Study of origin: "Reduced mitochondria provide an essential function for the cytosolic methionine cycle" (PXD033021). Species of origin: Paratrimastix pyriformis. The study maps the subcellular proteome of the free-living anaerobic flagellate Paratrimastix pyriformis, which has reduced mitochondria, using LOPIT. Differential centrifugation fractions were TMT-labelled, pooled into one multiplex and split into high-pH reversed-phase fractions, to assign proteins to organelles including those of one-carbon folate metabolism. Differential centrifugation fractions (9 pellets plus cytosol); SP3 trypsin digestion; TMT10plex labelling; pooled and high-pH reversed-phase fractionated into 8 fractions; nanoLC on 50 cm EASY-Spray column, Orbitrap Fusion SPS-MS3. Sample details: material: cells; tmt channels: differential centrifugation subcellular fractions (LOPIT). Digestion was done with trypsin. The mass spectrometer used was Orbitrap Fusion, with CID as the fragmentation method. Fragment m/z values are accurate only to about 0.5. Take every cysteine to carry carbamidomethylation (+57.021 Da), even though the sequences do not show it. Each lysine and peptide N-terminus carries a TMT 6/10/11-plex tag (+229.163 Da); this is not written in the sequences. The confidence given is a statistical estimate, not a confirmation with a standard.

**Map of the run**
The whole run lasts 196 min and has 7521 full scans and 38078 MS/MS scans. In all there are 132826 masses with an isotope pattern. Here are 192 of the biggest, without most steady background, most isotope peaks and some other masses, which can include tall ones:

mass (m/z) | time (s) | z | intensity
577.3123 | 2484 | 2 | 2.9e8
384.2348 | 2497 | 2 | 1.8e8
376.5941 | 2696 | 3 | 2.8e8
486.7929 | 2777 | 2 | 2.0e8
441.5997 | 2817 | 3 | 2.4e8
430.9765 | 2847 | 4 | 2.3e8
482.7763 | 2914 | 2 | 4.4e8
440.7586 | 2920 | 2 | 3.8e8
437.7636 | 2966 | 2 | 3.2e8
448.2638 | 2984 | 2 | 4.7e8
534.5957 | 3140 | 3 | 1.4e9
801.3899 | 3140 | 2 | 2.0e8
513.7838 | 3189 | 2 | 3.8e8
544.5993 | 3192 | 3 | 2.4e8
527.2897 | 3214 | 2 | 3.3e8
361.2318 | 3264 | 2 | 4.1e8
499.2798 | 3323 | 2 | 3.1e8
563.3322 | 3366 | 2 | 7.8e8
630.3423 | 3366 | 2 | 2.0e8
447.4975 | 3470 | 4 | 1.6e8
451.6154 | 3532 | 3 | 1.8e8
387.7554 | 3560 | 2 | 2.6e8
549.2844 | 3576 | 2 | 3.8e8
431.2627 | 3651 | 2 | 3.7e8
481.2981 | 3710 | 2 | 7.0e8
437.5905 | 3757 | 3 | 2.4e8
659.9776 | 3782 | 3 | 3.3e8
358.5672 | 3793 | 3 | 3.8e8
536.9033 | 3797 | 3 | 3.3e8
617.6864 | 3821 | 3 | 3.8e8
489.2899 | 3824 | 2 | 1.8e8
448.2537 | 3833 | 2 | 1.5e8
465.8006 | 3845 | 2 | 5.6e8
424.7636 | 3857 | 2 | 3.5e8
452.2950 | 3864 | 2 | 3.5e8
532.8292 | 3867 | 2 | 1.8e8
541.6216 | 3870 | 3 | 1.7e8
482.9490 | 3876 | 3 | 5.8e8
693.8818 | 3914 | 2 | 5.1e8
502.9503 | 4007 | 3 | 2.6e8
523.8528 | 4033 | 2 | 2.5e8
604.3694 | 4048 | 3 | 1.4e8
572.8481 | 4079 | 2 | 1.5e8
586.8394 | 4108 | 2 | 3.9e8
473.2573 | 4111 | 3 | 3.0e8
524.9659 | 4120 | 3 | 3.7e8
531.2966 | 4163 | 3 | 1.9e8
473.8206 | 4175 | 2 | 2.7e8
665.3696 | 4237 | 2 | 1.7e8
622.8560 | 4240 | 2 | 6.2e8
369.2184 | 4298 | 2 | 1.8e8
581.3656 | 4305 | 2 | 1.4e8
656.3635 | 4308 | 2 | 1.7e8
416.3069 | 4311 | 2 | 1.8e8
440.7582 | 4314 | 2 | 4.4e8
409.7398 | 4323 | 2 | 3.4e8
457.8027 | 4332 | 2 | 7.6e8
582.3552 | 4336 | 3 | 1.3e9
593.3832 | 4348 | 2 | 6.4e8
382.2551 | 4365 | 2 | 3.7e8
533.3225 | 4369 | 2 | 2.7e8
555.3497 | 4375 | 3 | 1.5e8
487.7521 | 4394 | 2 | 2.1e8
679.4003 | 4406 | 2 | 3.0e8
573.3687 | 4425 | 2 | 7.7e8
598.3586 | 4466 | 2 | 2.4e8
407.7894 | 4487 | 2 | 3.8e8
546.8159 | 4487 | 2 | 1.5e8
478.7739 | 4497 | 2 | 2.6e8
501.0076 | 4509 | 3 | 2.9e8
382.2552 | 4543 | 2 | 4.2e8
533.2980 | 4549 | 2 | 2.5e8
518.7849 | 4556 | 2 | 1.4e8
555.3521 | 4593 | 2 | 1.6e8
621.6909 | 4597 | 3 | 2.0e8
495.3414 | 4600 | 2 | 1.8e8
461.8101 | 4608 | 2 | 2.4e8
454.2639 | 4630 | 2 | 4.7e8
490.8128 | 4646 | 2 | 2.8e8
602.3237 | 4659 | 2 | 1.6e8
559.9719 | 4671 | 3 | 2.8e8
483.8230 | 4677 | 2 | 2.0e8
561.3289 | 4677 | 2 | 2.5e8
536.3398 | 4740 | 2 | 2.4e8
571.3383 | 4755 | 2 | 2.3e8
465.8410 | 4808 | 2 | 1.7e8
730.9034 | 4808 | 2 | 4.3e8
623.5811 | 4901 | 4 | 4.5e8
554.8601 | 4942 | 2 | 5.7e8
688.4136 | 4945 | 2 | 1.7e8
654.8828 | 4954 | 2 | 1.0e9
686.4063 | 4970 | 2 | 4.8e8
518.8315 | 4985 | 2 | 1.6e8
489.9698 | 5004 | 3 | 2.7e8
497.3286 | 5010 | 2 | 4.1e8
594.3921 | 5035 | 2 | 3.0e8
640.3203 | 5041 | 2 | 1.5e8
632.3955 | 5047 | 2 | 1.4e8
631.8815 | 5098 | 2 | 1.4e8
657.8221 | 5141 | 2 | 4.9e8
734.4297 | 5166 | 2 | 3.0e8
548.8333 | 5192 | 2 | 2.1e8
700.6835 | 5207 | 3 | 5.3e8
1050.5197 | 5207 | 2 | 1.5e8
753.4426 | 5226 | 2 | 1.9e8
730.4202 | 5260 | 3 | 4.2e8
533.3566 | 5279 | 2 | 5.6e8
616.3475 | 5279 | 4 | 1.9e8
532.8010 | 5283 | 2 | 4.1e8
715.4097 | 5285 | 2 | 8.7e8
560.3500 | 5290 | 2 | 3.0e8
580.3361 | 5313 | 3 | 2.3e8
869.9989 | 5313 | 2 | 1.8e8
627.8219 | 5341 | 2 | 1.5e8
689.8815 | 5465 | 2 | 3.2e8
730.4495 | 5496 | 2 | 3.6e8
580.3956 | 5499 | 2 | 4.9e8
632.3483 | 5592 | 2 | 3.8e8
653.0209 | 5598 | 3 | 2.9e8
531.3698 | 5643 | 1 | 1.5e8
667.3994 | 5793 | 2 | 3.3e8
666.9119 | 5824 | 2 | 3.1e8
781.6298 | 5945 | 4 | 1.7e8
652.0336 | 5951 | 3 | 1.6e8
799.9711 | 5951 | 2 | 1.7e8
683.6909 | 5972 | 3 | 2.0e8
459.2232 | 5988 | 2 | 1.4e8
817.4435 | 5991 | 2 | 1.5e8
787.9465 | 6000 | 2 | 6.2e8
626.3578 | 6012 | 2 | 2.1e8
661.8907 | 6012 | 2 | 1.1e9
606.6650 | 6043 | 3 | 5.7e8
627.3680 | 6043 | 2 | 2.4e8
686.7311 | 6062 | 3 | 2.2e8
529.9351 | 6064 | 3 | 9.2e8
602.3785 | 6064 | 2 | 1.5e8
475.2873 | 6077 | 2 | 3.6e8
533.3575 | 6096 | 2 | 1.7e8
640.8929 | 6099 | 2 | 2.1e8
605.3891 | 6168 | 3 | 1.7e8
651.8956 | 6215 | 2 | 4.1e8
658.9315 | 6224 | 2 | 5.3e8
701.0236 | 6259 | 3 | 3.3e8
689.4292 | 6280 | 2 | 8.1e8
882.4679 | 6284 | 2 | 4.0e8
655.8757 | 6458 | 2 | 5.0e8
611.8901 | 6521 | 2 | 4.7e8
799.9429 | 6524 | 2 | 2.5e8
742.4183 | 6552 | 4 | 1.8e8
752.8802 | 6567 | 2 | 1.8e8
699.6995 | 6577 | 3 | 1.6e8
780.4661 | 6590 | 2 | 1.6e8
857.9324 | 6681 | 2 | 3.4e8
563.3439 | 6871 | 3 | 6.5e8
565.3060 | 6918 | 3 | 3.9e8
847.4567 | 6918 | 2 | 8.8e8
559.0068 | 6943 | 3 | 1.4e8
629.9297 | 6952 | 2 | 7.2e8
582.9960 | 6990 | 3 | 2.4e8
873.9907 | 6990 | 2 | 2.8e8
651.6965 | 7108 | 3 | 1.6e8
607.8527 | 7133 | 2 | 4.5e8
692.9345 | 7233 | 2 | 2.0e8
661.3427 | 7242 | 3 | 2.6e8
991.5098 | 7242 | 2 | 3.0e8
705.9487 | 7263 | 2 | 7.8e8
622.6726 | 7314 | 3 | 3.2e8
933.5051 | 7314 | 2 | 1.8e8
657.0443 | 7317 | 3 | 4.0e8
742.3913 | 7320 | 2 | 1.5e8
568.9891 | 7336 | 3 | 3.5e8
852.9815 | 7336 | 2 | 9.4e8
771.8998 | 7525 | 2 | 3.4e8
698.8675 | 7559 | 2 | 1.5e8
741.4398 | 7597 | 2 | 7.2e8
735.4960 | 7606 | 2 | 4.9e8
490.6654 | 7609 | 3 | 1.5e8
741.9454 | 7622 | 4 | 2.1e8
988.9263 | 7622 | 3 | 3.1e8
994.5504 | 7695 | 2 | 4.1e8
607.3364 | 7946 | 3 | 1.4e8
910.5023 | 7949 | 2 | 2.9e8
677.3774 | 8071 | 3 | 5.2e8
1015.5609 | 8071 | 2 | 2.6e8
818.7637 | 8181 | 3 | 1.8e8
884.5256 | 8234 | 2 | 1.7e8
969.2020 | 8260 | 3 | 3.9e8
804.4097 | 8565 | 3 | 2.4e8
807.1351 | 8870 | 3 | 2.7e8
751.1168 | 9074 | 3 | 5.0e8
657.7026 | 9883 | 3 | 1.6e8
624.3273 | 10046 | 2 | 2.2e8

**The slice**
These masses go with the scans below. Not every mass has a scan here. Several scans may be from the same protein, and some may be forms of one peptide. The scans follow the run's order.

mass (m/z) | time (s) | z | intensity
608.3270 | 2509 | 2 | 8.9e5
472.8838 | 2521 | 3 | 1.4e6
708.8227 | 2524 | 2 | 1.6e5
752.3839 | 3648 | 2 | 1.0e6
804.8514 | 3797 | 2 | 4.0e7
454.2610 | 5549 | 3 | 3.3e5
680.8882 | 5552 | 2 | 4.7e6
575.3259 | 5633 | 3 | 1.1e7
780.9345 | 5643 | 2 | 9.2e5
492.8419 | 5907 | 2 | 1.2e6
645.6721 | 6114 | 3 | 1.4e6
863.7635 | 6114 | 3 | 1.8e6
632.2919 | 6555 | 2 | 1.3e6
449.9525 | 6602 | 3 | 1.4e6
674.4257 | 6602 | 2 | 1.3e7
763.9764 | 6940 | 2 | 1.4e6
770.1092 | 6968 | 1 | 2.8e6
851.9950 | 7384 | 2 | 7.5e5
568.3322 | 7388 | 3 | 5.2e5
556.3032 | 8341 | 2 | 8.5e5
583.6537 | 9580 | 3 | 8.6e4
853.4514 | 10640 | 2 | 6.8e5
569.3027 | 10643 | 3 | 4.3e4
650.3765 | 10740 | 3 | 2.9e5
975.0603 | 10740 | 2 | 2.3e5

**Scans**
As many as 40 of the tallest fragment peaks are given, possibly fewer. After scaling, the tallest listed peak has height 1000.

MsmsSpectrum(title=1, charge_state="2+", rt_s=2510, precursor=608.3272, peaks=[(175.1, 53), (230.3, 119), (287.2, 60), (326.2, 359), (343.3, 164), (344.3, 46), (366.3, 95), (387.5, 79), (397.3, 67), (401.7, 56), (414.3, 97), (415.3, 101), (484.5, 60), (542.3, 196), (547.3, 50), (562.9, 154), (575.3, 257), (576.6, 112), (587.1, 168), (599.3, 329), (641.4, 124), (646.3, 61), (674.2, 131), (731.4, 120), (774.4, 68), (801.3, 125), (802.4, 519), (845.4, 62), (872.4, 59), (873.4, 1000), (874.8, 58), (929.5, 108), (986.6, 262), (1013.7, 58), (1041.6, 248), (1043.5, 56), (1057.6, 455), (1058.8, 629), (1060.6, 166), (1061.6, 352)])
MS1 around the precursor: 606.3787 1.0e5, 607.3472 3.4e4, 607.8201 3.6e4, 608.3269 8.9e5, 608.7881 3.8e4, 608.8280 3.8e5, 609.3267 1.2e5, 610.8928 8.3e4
Peak identities:
y1 +R	175.1
y3 +PA	343.3
y4 +A	414.3
y6 +GA	542.3
y7 +V	641.4
y8 +C	801.3
y9 +A	872.4
y10 +G	929.5
b1 +G	287.2
b3 +GA	415.3
b4 +C	575.3
b5 +V	674.2
b6 +G	731.4
b7 +A	802.4
b8 +A	873.4
b10 +PA	1041.6
b2-H2O	326.2
a3	387.5
a4	547.3
a5	646.3
a7	774.4
a8	845.4
p-H2O^2+	599.3
Candidates:
#1 GGACVGAAPAR - 99%

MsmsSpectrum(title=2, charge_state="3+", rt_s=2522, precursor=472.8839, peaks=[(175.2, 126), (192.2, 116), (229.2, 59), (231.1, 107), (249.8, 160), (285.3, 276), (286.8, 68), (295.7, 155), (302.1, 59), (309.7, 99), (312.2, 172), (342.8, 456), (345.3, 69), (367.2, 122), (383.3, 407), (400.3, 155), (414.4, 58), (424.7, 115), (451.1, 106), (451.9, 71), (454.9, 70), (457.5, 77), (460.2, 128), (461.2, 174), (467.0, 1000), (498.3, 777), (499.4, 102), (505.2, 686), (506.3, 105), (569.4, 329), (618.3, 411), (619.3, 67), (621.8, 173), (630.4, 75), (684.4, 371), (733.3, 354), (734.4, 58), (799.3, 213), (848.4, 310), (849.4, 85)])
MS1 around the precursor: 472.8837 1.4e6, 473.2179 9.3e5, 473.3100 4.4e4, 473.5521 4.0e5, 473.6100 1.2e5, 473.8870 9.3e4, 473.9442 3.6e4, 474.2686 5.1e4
Peak identities:
y1 +R	175.2
y2 +H	312.2
y3 +A	383.3
y3^2+	192.2
y4 +D	498.3
y4^2+	249.8
y5 +A	569.4
y5^2+	285.3
y6 +D	684.4
y6^2+	342.8
y7 +D	799.3
y7^2+	400.3
b1 +D	345.3
b2 +C	505.2
b3 +L	618.3
b3^2+	309.7
b4 +D	733.3
b4^2+	367.2
b5 +D	848.4
b5^2+	424.7
b6^2+ +A	460.2
b9^2+ +DAH	621.8
p-H2O^3+	467.0
y4 M+1	499.4
b2 M+1	506.3
b3 M+1	619.3
b4 M+1	734.4
b5 M+1	849.4
Candidates:
#1 DCLDDADAHR - 99%

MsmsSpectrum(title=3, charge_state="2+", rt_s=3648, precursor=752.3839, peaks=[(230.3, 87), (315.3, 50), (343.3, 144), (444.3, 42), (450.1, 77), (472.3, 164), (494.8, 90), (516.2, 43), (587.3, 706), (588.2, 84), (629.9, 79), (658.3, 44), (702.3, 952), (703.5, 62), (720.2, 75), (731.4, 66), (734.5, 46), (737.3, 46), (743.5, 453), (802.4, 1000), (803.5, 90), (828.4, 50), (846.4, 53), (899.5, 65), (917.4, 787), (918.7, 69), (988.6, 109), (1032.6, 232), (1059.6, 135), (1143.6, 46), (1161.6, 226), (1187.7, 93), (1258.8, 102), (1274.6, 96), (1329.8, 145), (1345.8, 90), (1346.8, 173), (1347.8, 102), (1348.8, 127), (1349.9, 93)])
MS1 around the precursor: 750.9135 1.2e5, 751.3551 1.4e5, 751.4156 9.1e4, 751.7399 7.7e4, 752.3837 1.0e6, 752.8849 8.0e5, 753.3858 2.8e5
Peak identities:
y5	516.2
y7 +AA	658.3
y9 +GS	802.4
y10 +D	917.4
y11 +D	1032.6
y12 +E	1161.6
b1 +L	343.3
b2 +E	472.3
b4 +DD	702.3
b6 +GS	846.4
b8 +AA	988.6
b9 +A	1059.6
b10 +Q	1187.7
b11 +A	1258.8
b12 +A	1329.8
y12-H2O	1143.6
b6-H2O	828.4
a1	315.3
a2	444.3
a5	731.4
y6 or b3	587.3
p-H2O^2+	743.5
b4 M+1	703.5
y9 M+1	803.5
Candidates:
#1 LEDDGSAAAQAAR - 99%

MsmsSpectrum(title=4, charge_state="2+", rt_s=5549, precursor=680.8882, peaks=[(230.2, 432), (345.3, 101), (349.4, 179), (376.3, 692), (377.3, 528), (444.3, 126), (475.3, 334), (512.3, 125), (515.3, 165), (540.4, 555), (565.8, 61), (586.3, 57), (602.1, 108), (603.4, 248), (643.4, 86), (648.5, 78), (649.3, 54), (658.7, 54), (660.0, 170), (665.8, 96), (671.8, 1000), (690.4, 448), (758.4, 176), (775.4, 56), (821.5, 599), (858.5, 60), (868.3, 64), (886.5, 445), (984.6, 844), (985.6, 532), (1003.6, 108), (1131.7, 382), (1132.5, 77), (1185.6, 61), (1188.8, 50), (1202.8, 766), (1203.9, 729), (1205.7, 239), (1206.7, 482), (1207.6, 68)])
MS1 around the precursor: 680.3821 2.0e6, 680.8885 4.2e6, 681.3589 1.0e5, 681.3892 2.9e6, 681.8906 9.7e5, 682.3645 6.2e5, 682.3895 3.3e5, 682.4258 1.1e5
Peak identities:
y1 +K	376.3
y2 +V	475.3
y3 +Q	603.4
y4 +S	690.4
y5 +M	821.5
y6 +Y	984.6
b2 +FY	540.4
b4 +MS	758.4
b5 +Q	886.5
y3-NH3	586.3
b5-H2O	868.3
a1	349.4
a2	512.3
a3	643.4
a5	858.5
p-H2O^2+	671.8
y6 M+1	985.6
Candidates:
#1 FYMSQVK - 99%

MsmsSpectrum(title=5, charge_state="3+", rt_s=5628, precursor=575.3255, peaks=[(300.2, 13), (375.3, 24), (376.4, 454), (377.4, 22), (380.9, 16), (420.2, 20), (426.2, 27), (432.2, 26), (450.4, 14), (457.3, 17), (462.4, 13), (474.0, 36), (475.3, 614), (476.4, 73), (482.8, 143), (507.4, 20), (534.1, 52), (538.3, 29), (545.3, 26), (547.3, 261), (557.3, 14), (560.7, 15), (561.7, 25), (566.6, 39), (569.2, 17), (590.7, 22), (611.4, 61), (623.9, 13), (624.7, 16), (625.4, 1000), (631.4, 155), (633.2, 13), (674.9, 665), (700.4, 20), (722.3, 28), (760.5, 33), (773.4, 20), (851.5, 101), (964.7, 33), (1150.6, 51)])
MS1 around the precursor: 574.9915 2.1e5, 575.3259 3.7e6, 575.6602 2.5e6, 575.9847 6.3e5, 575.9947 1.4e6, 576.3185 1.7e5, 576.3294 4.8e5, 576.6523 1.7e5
Peak identities:
y1 +K	376.4
y2 +V	475.3
y4 +GV	631.4
y5 +E	760.5
b2 +NY	507.4
b5 +SGA	722.3
b6 +E	851.5
b6^2+	426.2
b7 +L	964.7
b7^2+	482.8
b8^2+ +E	547.3
b9 +G	1150.6
b10^2+ +V	625.4
b11^2+ +V	674.9
b7-H2O^2+	474.0
b8-H2O^2+	538.3
y1 M+1	377.4
y2 M+1	476.4
Candidates:
#1 NYSGAELEGVVK - 50%
#2 NYSGAEIEGVVK - 50%

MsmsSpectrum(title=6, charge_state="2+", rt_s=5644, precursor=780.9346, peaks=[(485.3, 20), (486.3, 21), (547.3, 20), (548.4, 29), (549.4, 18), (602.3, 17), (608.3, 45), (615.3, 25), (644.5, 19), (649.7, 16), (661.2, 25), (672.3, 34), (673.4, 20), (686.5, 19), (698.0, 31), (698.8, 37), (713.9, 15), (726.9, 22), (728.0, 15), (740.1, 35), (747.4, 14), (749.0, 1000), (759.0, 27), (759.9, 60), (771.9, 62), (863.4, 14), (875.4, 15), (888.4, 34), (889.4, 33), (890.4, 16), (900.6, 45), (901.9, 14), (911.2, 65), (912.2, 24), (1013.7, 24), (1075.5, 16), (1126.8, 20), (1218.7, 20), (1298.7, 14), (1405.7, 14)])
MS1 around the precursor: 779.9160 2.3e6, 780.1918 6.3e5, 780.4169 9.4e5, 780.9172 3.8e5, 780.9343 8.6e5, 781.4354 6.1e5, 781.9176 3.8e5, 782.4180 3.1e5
Peak identities:
y5	661.2
b4	615.3
b7 +ALT	900.6
p-H2O^2+	771.9
Candidates:
#1 SLGQALTPEM[+15.9949]LR - 90%

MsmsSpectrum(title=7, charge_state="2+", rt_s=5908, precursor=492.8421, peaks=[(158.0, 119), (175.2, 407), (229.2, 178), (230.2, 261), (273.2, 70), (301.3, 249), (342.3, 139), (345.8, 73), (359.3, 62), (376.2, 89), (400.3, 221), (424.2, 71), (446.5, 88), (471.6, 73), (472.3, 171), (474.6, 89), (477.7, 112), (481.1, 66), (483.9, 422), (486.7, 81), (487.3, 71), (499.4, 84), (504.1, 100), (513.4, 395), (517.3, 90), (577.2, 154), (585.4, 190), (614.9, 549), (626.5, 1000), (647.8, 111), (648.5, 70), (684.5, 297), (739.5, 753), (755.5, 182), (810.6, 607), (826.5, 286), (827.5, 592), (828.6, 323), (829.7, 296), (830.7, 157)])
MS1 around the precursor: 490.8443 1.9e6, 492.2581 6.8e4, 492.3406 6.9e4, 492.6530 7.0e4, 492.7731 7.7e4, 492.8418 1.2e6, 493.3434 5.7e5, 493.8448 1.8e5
Peak identities:
y1 +R	175.2
y3 +LA	359.3
y4 +L	472.3
y5 +L	585.4
y6 +V	684.5
b1 +A	301.3
b2 +V	400.3
b3 +L	513.4
b4 +L	626.5
b5 +L	739.5
b6 +A	810.6
y1-NH3	158.0
y2-NH3	229.2
a1	273.2
p-H2O^2+	483.9
Candidates:
#1 AVLLLAR - 99%

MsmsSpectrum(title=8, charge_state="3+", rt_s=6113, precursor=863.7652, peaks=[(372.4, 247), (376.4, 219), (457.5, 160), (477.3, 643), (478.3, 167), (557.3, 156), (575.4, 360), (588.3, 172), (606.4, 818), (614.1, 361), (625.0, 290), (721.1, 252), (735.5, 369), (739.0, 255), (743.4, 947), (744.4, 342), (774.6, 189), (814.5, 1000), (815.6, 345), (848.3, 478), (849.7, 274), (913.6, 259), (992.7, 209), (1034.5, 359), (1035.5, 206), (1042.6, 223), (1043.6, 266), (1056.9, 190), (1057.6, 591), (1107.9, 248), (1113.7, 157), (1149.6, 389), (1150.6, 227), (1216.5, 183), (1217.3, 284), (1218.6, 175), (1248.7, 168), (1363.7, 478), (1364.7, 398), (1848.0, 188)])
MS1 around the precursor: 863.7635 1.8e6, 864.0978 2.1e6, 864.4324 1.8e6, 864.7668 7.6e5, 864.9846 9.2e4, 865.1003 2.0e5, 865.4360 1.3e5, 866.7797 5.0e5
Peak identities:
y1 +K	376.4
y2 +T	477.3
y3 +E	606.4
y4 +H	743.4
y4^2+	372.4
y5 +A	814.5
y6 +V	913.6
y6^2+	457.5
y7 +E	1042.6
y8 +A	1113.7
y9^2+ +L	614.1
y11^2+ +VD	721.1
b4	735.5
b5 +L	848.3
b7 +GE	1034.5
b8 +D	1149.6
b9 +V	1248.7
b9^2+	625.0
b10 +D	1363.7
b11^2+ +L	739.0
b12^2+ +A	774.6
b16^2+	992.7
b17^2+ +E	1056.9
b18^2+ +T	1107.9
y3-H2O	588.3
b3-H2O or y8^2+	557.3
b3 or b8^2+	575.4
y2 M+1	478.3
y4 M+1	744.4
y5 M+1	815.6
b7 M+1	1035.5
b8 M+1	1150.6
b10 M+1	1364.7
Candidates:
#1 ESECLGEDVDLAEVAHETK - 99%

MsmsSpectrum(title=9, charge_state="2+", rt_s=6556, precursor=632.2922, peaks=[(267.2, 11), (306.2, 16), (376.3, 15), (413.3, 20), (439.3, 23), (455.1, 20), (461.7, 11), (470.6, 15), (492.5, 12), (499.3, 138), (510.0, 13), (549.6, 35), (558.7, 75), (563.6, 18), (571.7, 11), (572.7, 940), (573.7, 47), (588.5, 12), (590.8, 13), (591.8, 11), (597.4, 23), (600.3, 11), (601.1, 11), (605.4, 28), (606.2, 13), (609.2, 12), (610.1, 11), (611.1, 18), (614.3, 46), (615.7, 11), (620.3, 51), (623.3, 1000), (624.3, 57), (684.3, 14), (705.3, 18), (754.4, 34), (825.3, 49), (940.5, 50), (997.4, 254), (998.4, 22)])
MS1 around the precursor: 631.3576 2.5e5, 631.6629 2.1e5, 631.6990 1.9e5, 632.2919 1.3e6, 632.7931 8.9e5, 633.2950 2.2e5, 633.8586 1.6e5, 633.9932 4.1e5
Peak identities:
y4	439.3
b4	754.4
b5 +A	825.3
b6 +D	940.5
b7 +G	997.4
b3-H2O	605.4
b7 M+1	998.4
Candidates:
#1 TYEMADGFT - 99%

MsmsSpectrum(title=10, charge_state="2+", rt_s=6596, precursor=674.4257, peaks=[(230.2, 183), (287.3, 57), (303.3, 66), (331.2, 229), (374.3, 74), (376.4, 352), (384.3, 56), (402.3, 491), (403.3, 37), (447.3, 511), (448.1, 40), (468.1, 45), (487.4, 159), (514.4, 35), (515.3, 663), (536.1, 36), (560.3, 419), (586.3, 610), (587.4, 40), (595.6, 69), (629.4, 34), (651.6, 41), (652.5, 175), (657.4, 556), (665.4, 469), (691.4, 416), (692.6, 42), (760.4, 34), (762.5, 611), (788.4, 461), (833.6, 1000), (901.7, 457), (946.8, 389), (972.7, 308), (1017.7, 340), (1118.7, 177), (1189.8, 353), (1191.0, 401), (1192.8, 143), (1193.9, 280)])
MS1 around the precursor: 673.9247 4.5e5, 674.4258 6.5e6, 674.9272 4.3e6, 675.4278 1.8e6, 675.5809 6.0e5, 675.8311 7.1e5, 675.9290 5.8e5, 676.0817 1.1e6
Peak identities:
y1 +K	376.4
y2 +A	447.3
y3 +L	560.3
y4 +M	691.4
y5 +A	762.5
y6 +A	833.6
y7 +I	946.8
y8 +A	1017.7
b1 +T	331.2
b2 +A	402.3
b3 +I	515.3
b4 +A	586.3
b5 +A	657.4
b6 +M	788.4
b7 +L	901.7
b8 +A	972.7
b2-H2O	384.3
a1	303.3
a2	374.3
a3	487.4
a5	629.4
a6	760.4
p-H2O^2+	665.4
b2 M+1	403.3
y2 M+1	448.1
b4 M+1	587.4
y4 M+1	692.6
Candidates:
#1 TAIAAMLAK - 99%

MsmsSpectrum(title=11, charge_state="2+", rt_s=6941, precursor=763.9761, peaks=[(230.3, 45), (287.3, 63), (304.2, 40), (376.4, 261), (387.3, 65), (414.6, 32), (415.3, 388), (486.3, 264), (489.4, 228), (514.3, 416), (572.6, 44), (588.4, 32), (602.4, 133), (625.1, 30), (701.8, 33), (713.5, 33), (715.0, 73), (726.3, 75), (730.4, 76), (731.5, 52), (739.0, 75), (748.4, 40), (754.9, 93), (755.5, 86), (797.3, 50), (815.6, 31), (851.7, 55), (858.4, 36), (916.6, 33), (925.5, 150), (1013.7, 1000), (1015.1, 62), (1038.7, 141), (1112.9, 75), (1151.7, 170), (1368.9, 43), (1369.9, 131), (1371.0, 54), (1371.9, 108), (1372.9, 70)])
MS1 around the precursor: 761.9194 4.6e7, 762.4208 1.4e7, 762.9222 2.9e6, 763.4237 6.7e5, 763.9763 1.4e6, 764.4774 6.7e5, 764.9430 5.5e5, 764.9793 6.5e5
Peak identities:
y1 +K	376.4
y2 +I	489.4
y3 +I	602.4
y4 +Q	730.4
y5 +W	916.6
y6 +P	1013.7
y7 +V	1112.9
b1 +G	287.3
b2 +Q	415.3
b3 +V	514.3
b5 +PW	797.3
b6 +Q	925.5
b7 +I	1038.7
b8 +I	1151.7
y4-NH3	713.5
a2	387.3
a3	486.3
p-H2O^2+	754.9
Candidates:
#1 GQVPWQIIK - 99%

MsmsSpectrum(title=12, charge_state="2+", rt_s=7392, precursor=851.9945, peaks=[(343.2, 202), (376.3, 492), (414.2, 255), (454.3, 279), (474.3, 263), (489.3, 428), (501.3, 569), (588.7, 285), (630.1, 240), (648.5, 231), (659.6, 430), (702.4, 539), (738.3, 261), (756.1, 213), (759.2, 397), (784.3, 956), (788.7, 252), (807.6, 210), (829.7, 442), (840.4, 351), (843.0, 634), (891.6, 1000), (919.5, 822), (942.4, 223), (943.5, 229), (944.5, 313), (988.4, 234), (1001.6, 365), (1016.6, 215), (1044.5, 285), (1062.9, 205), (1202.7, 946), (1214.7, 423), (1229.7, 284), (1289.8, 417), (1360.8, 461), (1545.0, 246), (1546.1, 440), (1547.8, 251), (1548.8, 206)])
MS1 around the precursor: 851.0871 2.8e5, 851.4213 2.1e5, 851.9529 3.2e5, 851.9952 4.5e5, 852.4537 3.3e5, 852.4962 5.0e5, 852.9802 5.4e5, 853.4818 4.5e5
Peak identities:
y1 +K	376.3
y2 +L	489.3
y3 +V	588.7
y4 +A	659.6
y5 +E	788.7
y6 +M	919.5
y9 +PAD	1202.7
y10 +S	1289.8
y11 +A	1360.8
b1 +L	343.2
b2 +A	414.2
b3 +S	501.3
b6 +PAD	784.3
b8 +ME	1044.5
b10 +AV	1214.7
y7-H2O or a8	1016.6
p-H2O^2+	843.0
Candidates:
#1 LASPADMEAVLK - 99%

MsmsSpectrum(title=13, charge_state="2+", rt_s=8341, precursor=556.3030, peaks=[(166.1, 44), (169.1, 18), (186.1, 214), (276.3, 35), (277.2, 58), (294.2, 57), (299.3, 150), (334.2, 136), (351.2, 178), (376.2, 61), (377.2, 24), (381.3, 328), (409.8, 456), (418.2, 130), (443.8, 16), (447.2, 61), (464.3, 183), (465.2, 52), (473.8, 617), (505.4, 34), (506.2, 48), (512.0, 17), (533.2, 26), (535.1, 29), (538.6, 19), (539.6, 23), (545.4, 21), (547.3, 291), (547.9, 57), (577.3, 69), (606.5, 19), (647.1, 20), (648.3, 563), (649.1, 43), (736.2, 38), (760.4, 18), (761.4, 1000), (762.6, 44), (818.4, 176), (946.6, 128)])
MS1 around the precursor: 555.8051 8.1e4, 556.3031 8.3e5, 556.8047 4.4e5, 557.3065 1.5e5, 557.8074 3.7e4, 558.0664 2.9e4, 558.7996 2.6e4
Peak identities:
y1 +F	166.1
y2 +Q	294.2
y3 +G	351.2
y4 +L	464.3
b2 +FE	506.2
b3 +A	577.3
b4 +A	648.3
b5 +L	761.4
b6 +G	818.4
b7 +Q	946.6
y2-NH3	277.2
y3-NH3	334.2
y4-NH3	447.2
p-H2O^2+	547.3
y4 M+1	465.2
b4 M+1	649.1
Candidates:
#1 FEAALGQF - 99%

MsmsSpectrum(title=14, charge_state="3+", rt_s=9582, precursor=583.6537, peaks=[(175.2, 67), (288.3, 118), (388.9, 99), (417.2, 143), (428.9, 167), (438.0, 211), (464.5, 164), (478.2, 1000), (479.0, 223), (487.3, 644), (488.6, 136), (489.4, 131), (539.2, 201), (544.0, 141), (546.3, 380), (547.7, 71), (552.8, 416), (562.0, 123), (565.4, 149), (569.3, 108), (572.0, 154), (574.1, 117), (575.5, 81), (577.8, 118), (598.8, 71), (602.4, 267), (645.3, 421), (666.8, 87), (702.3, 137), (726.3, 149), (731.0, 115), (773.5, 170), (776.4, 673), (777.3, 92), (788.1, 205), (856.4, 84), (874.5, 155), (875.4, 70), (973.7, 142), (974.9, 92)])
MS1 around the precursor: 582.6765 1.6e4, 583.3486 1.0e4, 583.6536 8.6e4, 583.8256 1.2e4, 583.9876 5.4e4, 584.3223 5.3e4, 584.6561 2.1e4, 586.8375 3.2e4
Peak identities:
y1 +R	175.2
y2 +I	288.3
y3 +E	417.2
y4 +E	546.3
y5 +V	645.3
y6 +M	776.4
y6^2+	388.9
y8^2+ +TV	488.6
b4	702.3
b5 +A	773.5
b6 +T	874.5
b7 +V	973.7
b7^2+	487.3
b8^2+ +M	552.8
b9^2+ +V	602.4
b10^2+ +E	666.8
b12^2+ +EI	788.1
b6-H2O	856.4
b6-H2O^2+	428.9
b7-H2O^2+	478.2
b8-H2O^2+	544.0
b6^2+ or y7^2+	438.0
p-H2O^3+	577.8
y6 M+1	777.3
Candidates:
#1 PLDFATVMVEEIR - 99%

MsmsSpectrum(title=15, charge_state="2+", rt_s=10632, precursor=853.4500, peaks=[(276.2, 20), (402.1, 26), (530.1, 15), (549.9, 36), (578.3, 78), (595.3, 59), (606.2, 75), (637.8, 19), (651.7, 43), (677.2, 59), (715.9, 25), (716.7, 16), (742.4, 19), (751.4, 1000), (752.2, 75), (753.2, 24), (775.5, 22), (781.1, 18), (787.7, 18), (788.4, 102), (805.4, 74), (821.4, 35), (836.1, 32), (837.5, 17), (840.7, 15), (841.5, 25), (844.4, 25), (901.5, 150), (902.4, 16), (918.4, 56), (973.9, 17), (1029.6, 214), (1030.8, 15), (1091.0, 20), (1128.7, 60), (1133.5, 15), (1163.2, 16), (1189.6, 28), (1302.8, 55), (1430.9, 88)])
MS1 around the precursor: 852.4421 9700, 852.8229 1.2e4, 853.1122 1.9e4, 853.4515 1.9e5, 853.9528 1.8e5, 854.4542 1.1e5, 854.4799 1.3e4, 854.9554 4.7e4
Peak identities:
y2 +AW	276.2
y5 +CLQ	677.2
y6 +Q	805.4
y7 +L	918.4
y9 +PI	1128.7
b3 +FSN	578.3
b5 +PI	788.4
b6 +L	901.5
b7 +Q	1029.6
b8 +C	1189.6
b9 +L	1302.8
b10 +Q	1430.9
b6 M+1	902.4
Candidates:
#1 FSNPILQCLQAW - 99%

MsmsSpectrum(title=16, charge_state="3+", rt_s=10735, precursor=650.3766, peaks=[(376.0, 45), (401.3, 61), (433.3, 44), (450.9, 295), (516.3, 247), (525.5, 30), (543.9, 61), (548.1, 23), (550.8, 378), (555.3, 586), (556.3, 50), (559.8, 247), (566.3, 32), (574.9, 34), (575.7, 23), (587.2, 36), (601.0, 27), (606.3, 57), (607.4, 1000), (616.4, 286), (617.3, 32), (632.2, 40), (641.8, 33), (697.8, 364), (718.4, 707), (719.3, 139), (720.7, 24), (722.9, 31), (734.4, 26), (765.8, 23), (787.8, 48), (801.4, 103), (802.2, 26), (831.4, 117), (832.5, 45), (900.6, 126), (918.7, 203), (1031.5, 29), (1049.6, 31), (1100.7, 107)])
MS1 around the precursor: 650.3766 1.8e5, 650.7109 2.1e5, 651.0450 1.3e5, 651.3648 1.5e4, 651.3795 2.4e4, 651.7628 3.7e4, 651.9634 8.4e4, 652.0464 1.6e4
Peak identities:
y3 +LLR	401.3
y5 +PG	555.3
y6 +Y	718.4
y8 +SL	918.7
y9 +M	1049.6
y9^2+	525.5
y10^2+ +V	574.9
b5	801.4
b6 +V	900.6
b8^2+ +MS	559.8
b9^2+ +L	616.4
b10^2+ +Y	697.8
b8-H2O^2+	550.8
b9-H2O^2+	607.4
y8-H2O^2+ or b6^2+	450.9
b7^2+ or y9-H2O^2+	516.3
y7 or b13^2+	831.4
y5 M+1	556.3
y6 M+1	719.3
b5 M+1	802.2
Candidates:
#1 VDPLFVMSLYPGLLR - 99%

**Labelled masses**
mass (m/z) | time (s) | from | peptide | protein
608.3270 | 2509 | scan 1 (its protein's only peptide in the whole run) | GGACVGAAPAR | EGF-like domain-containing protein (A0ABQ8U9A9) (rests on one peptide)
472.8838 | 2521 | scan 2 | DCLDDADAHR | Vesicle-fusing ATPase (A0ABQ8U9R8)
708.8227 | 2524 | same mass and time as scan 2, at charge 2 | DCLDDADAHR | Vesicle-fusing ATPase (A0ABQ8U9R8)
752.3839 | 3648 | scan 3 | LEDDGSAAAQAAR | Uncharacterized protein (A0ABQ8UTS5)
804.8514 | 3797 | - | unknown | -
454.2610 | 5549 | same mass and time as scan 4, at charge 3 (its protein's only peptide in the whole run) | FYMSQVK | Equilibrative Nucleoside Transporter (A0ABQ8UUF7) (rests on one peptide)
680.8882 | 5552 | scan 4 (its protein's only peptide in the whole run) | FYMSQVK | Equilibrative Nucleoside Transporter (A0ABQ8UUF7) (rests on one peptide)
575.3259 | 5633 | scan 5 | NYSGAELEGVVK (I or L uncertain) | Vesicle-fusing ATPase (A0ABQ8U9R8)
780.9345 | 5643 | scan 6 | SLGQALTPEM[+15.9949]LR | Vesicle-fusing ATPase (A0ABQ8U9R8)
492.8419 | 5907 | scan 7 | AVLLLAR | Uncharacterized protein (A0ABQ8UTS5)
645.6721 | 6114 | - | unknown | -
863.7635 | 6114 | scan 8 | ESECLGEDVDLAEVAHETK | Vesicle-fusing ATPase (A0ABQ8U9R8)
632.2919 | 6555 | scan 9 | TYEMADGFT | Vesicle-fusing ATPase (A0ABQ8U9R8)
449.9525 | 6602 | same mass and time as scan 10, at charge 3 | TAIAAMLAK | Vesicle-fusing ATPase (A0ABQ8U9R8)
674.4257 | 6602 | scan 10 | TAIAAMLAK | Vesicle-fusing ATPase (A0ABQ8U9R8)
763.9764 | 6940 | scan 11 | GQVPWQIIK | Uncharacterized protein (A0ABQ8UTS5)
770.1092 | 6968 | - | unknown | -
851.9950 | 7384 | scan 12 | LASPADMEAVLK | Vesicle-fusing ATPase (A0ABQ8U9R8)
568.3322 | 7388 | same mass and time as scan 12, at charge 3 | LASPADMEAVLK | Vesicle-fusing ATPase (A0ABQ8U9R8)
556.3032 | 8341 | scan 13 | FEAALGQF | Vacuolar sorting protein 39/Transforming growth factor beta receptor-associated domain-containing protein (A0ABQ8UZT7)
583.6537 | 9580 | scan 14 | PLDFATVMVEEIR | Uncharacterized protein (A0ABQ8UTS5)
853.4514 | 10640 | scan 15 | FSNPILQCLQAW | Vesicle-fusing ATPase (A0ABQ8U9R8)
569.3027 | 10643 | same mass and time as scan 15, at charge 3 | FSNPILQCLQAW | Vesicle-fusing ATPase (A0ABQ8U9R8)
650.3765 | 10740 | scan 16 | VDPLFVMSLYPGLLR | Vacuolar sorting protein 39/Transforming growth factor beta receptor-associated domain-containing protein (A0ABQ8UZT7)
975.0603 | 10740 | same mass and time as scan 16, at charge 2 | VDPLFVMSLYPGLLR | Vacuolar sorting protein 39/Transforming growth factor beta receptor-associated domain-containing protein (A0ABQ8UZT7)

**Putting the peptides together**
- Scans 2, 5, 6, 8, 9, 10, 12 and 15: 8 peptides of Vesicle-fusing ATPase (PAPYR_9961, A0ABQ8U9R8). These scans cover residues 24-54, 69-80, 192-200, 325-336, 361-369, 377-388 and 402-411 of its 513 residues.
- Scans 3, 7, 11 and 14: 4 peptides of Uncharacterized protein (PAPYR_2803, A0ABQ8UTS5). These scans cover residues 1175-1187, 1209-1224 and 1564-1576 of its 1970 residues.
- Scans 13 and 16: 2 peptides of Vacuolar sorting protein 39/Transforming growth factor beta receptor-associated domain-containing protein (PAPYR_924, A0ABQ8UZT7). These scans cover residues 679-686 and 691-705 of its 1040 residues.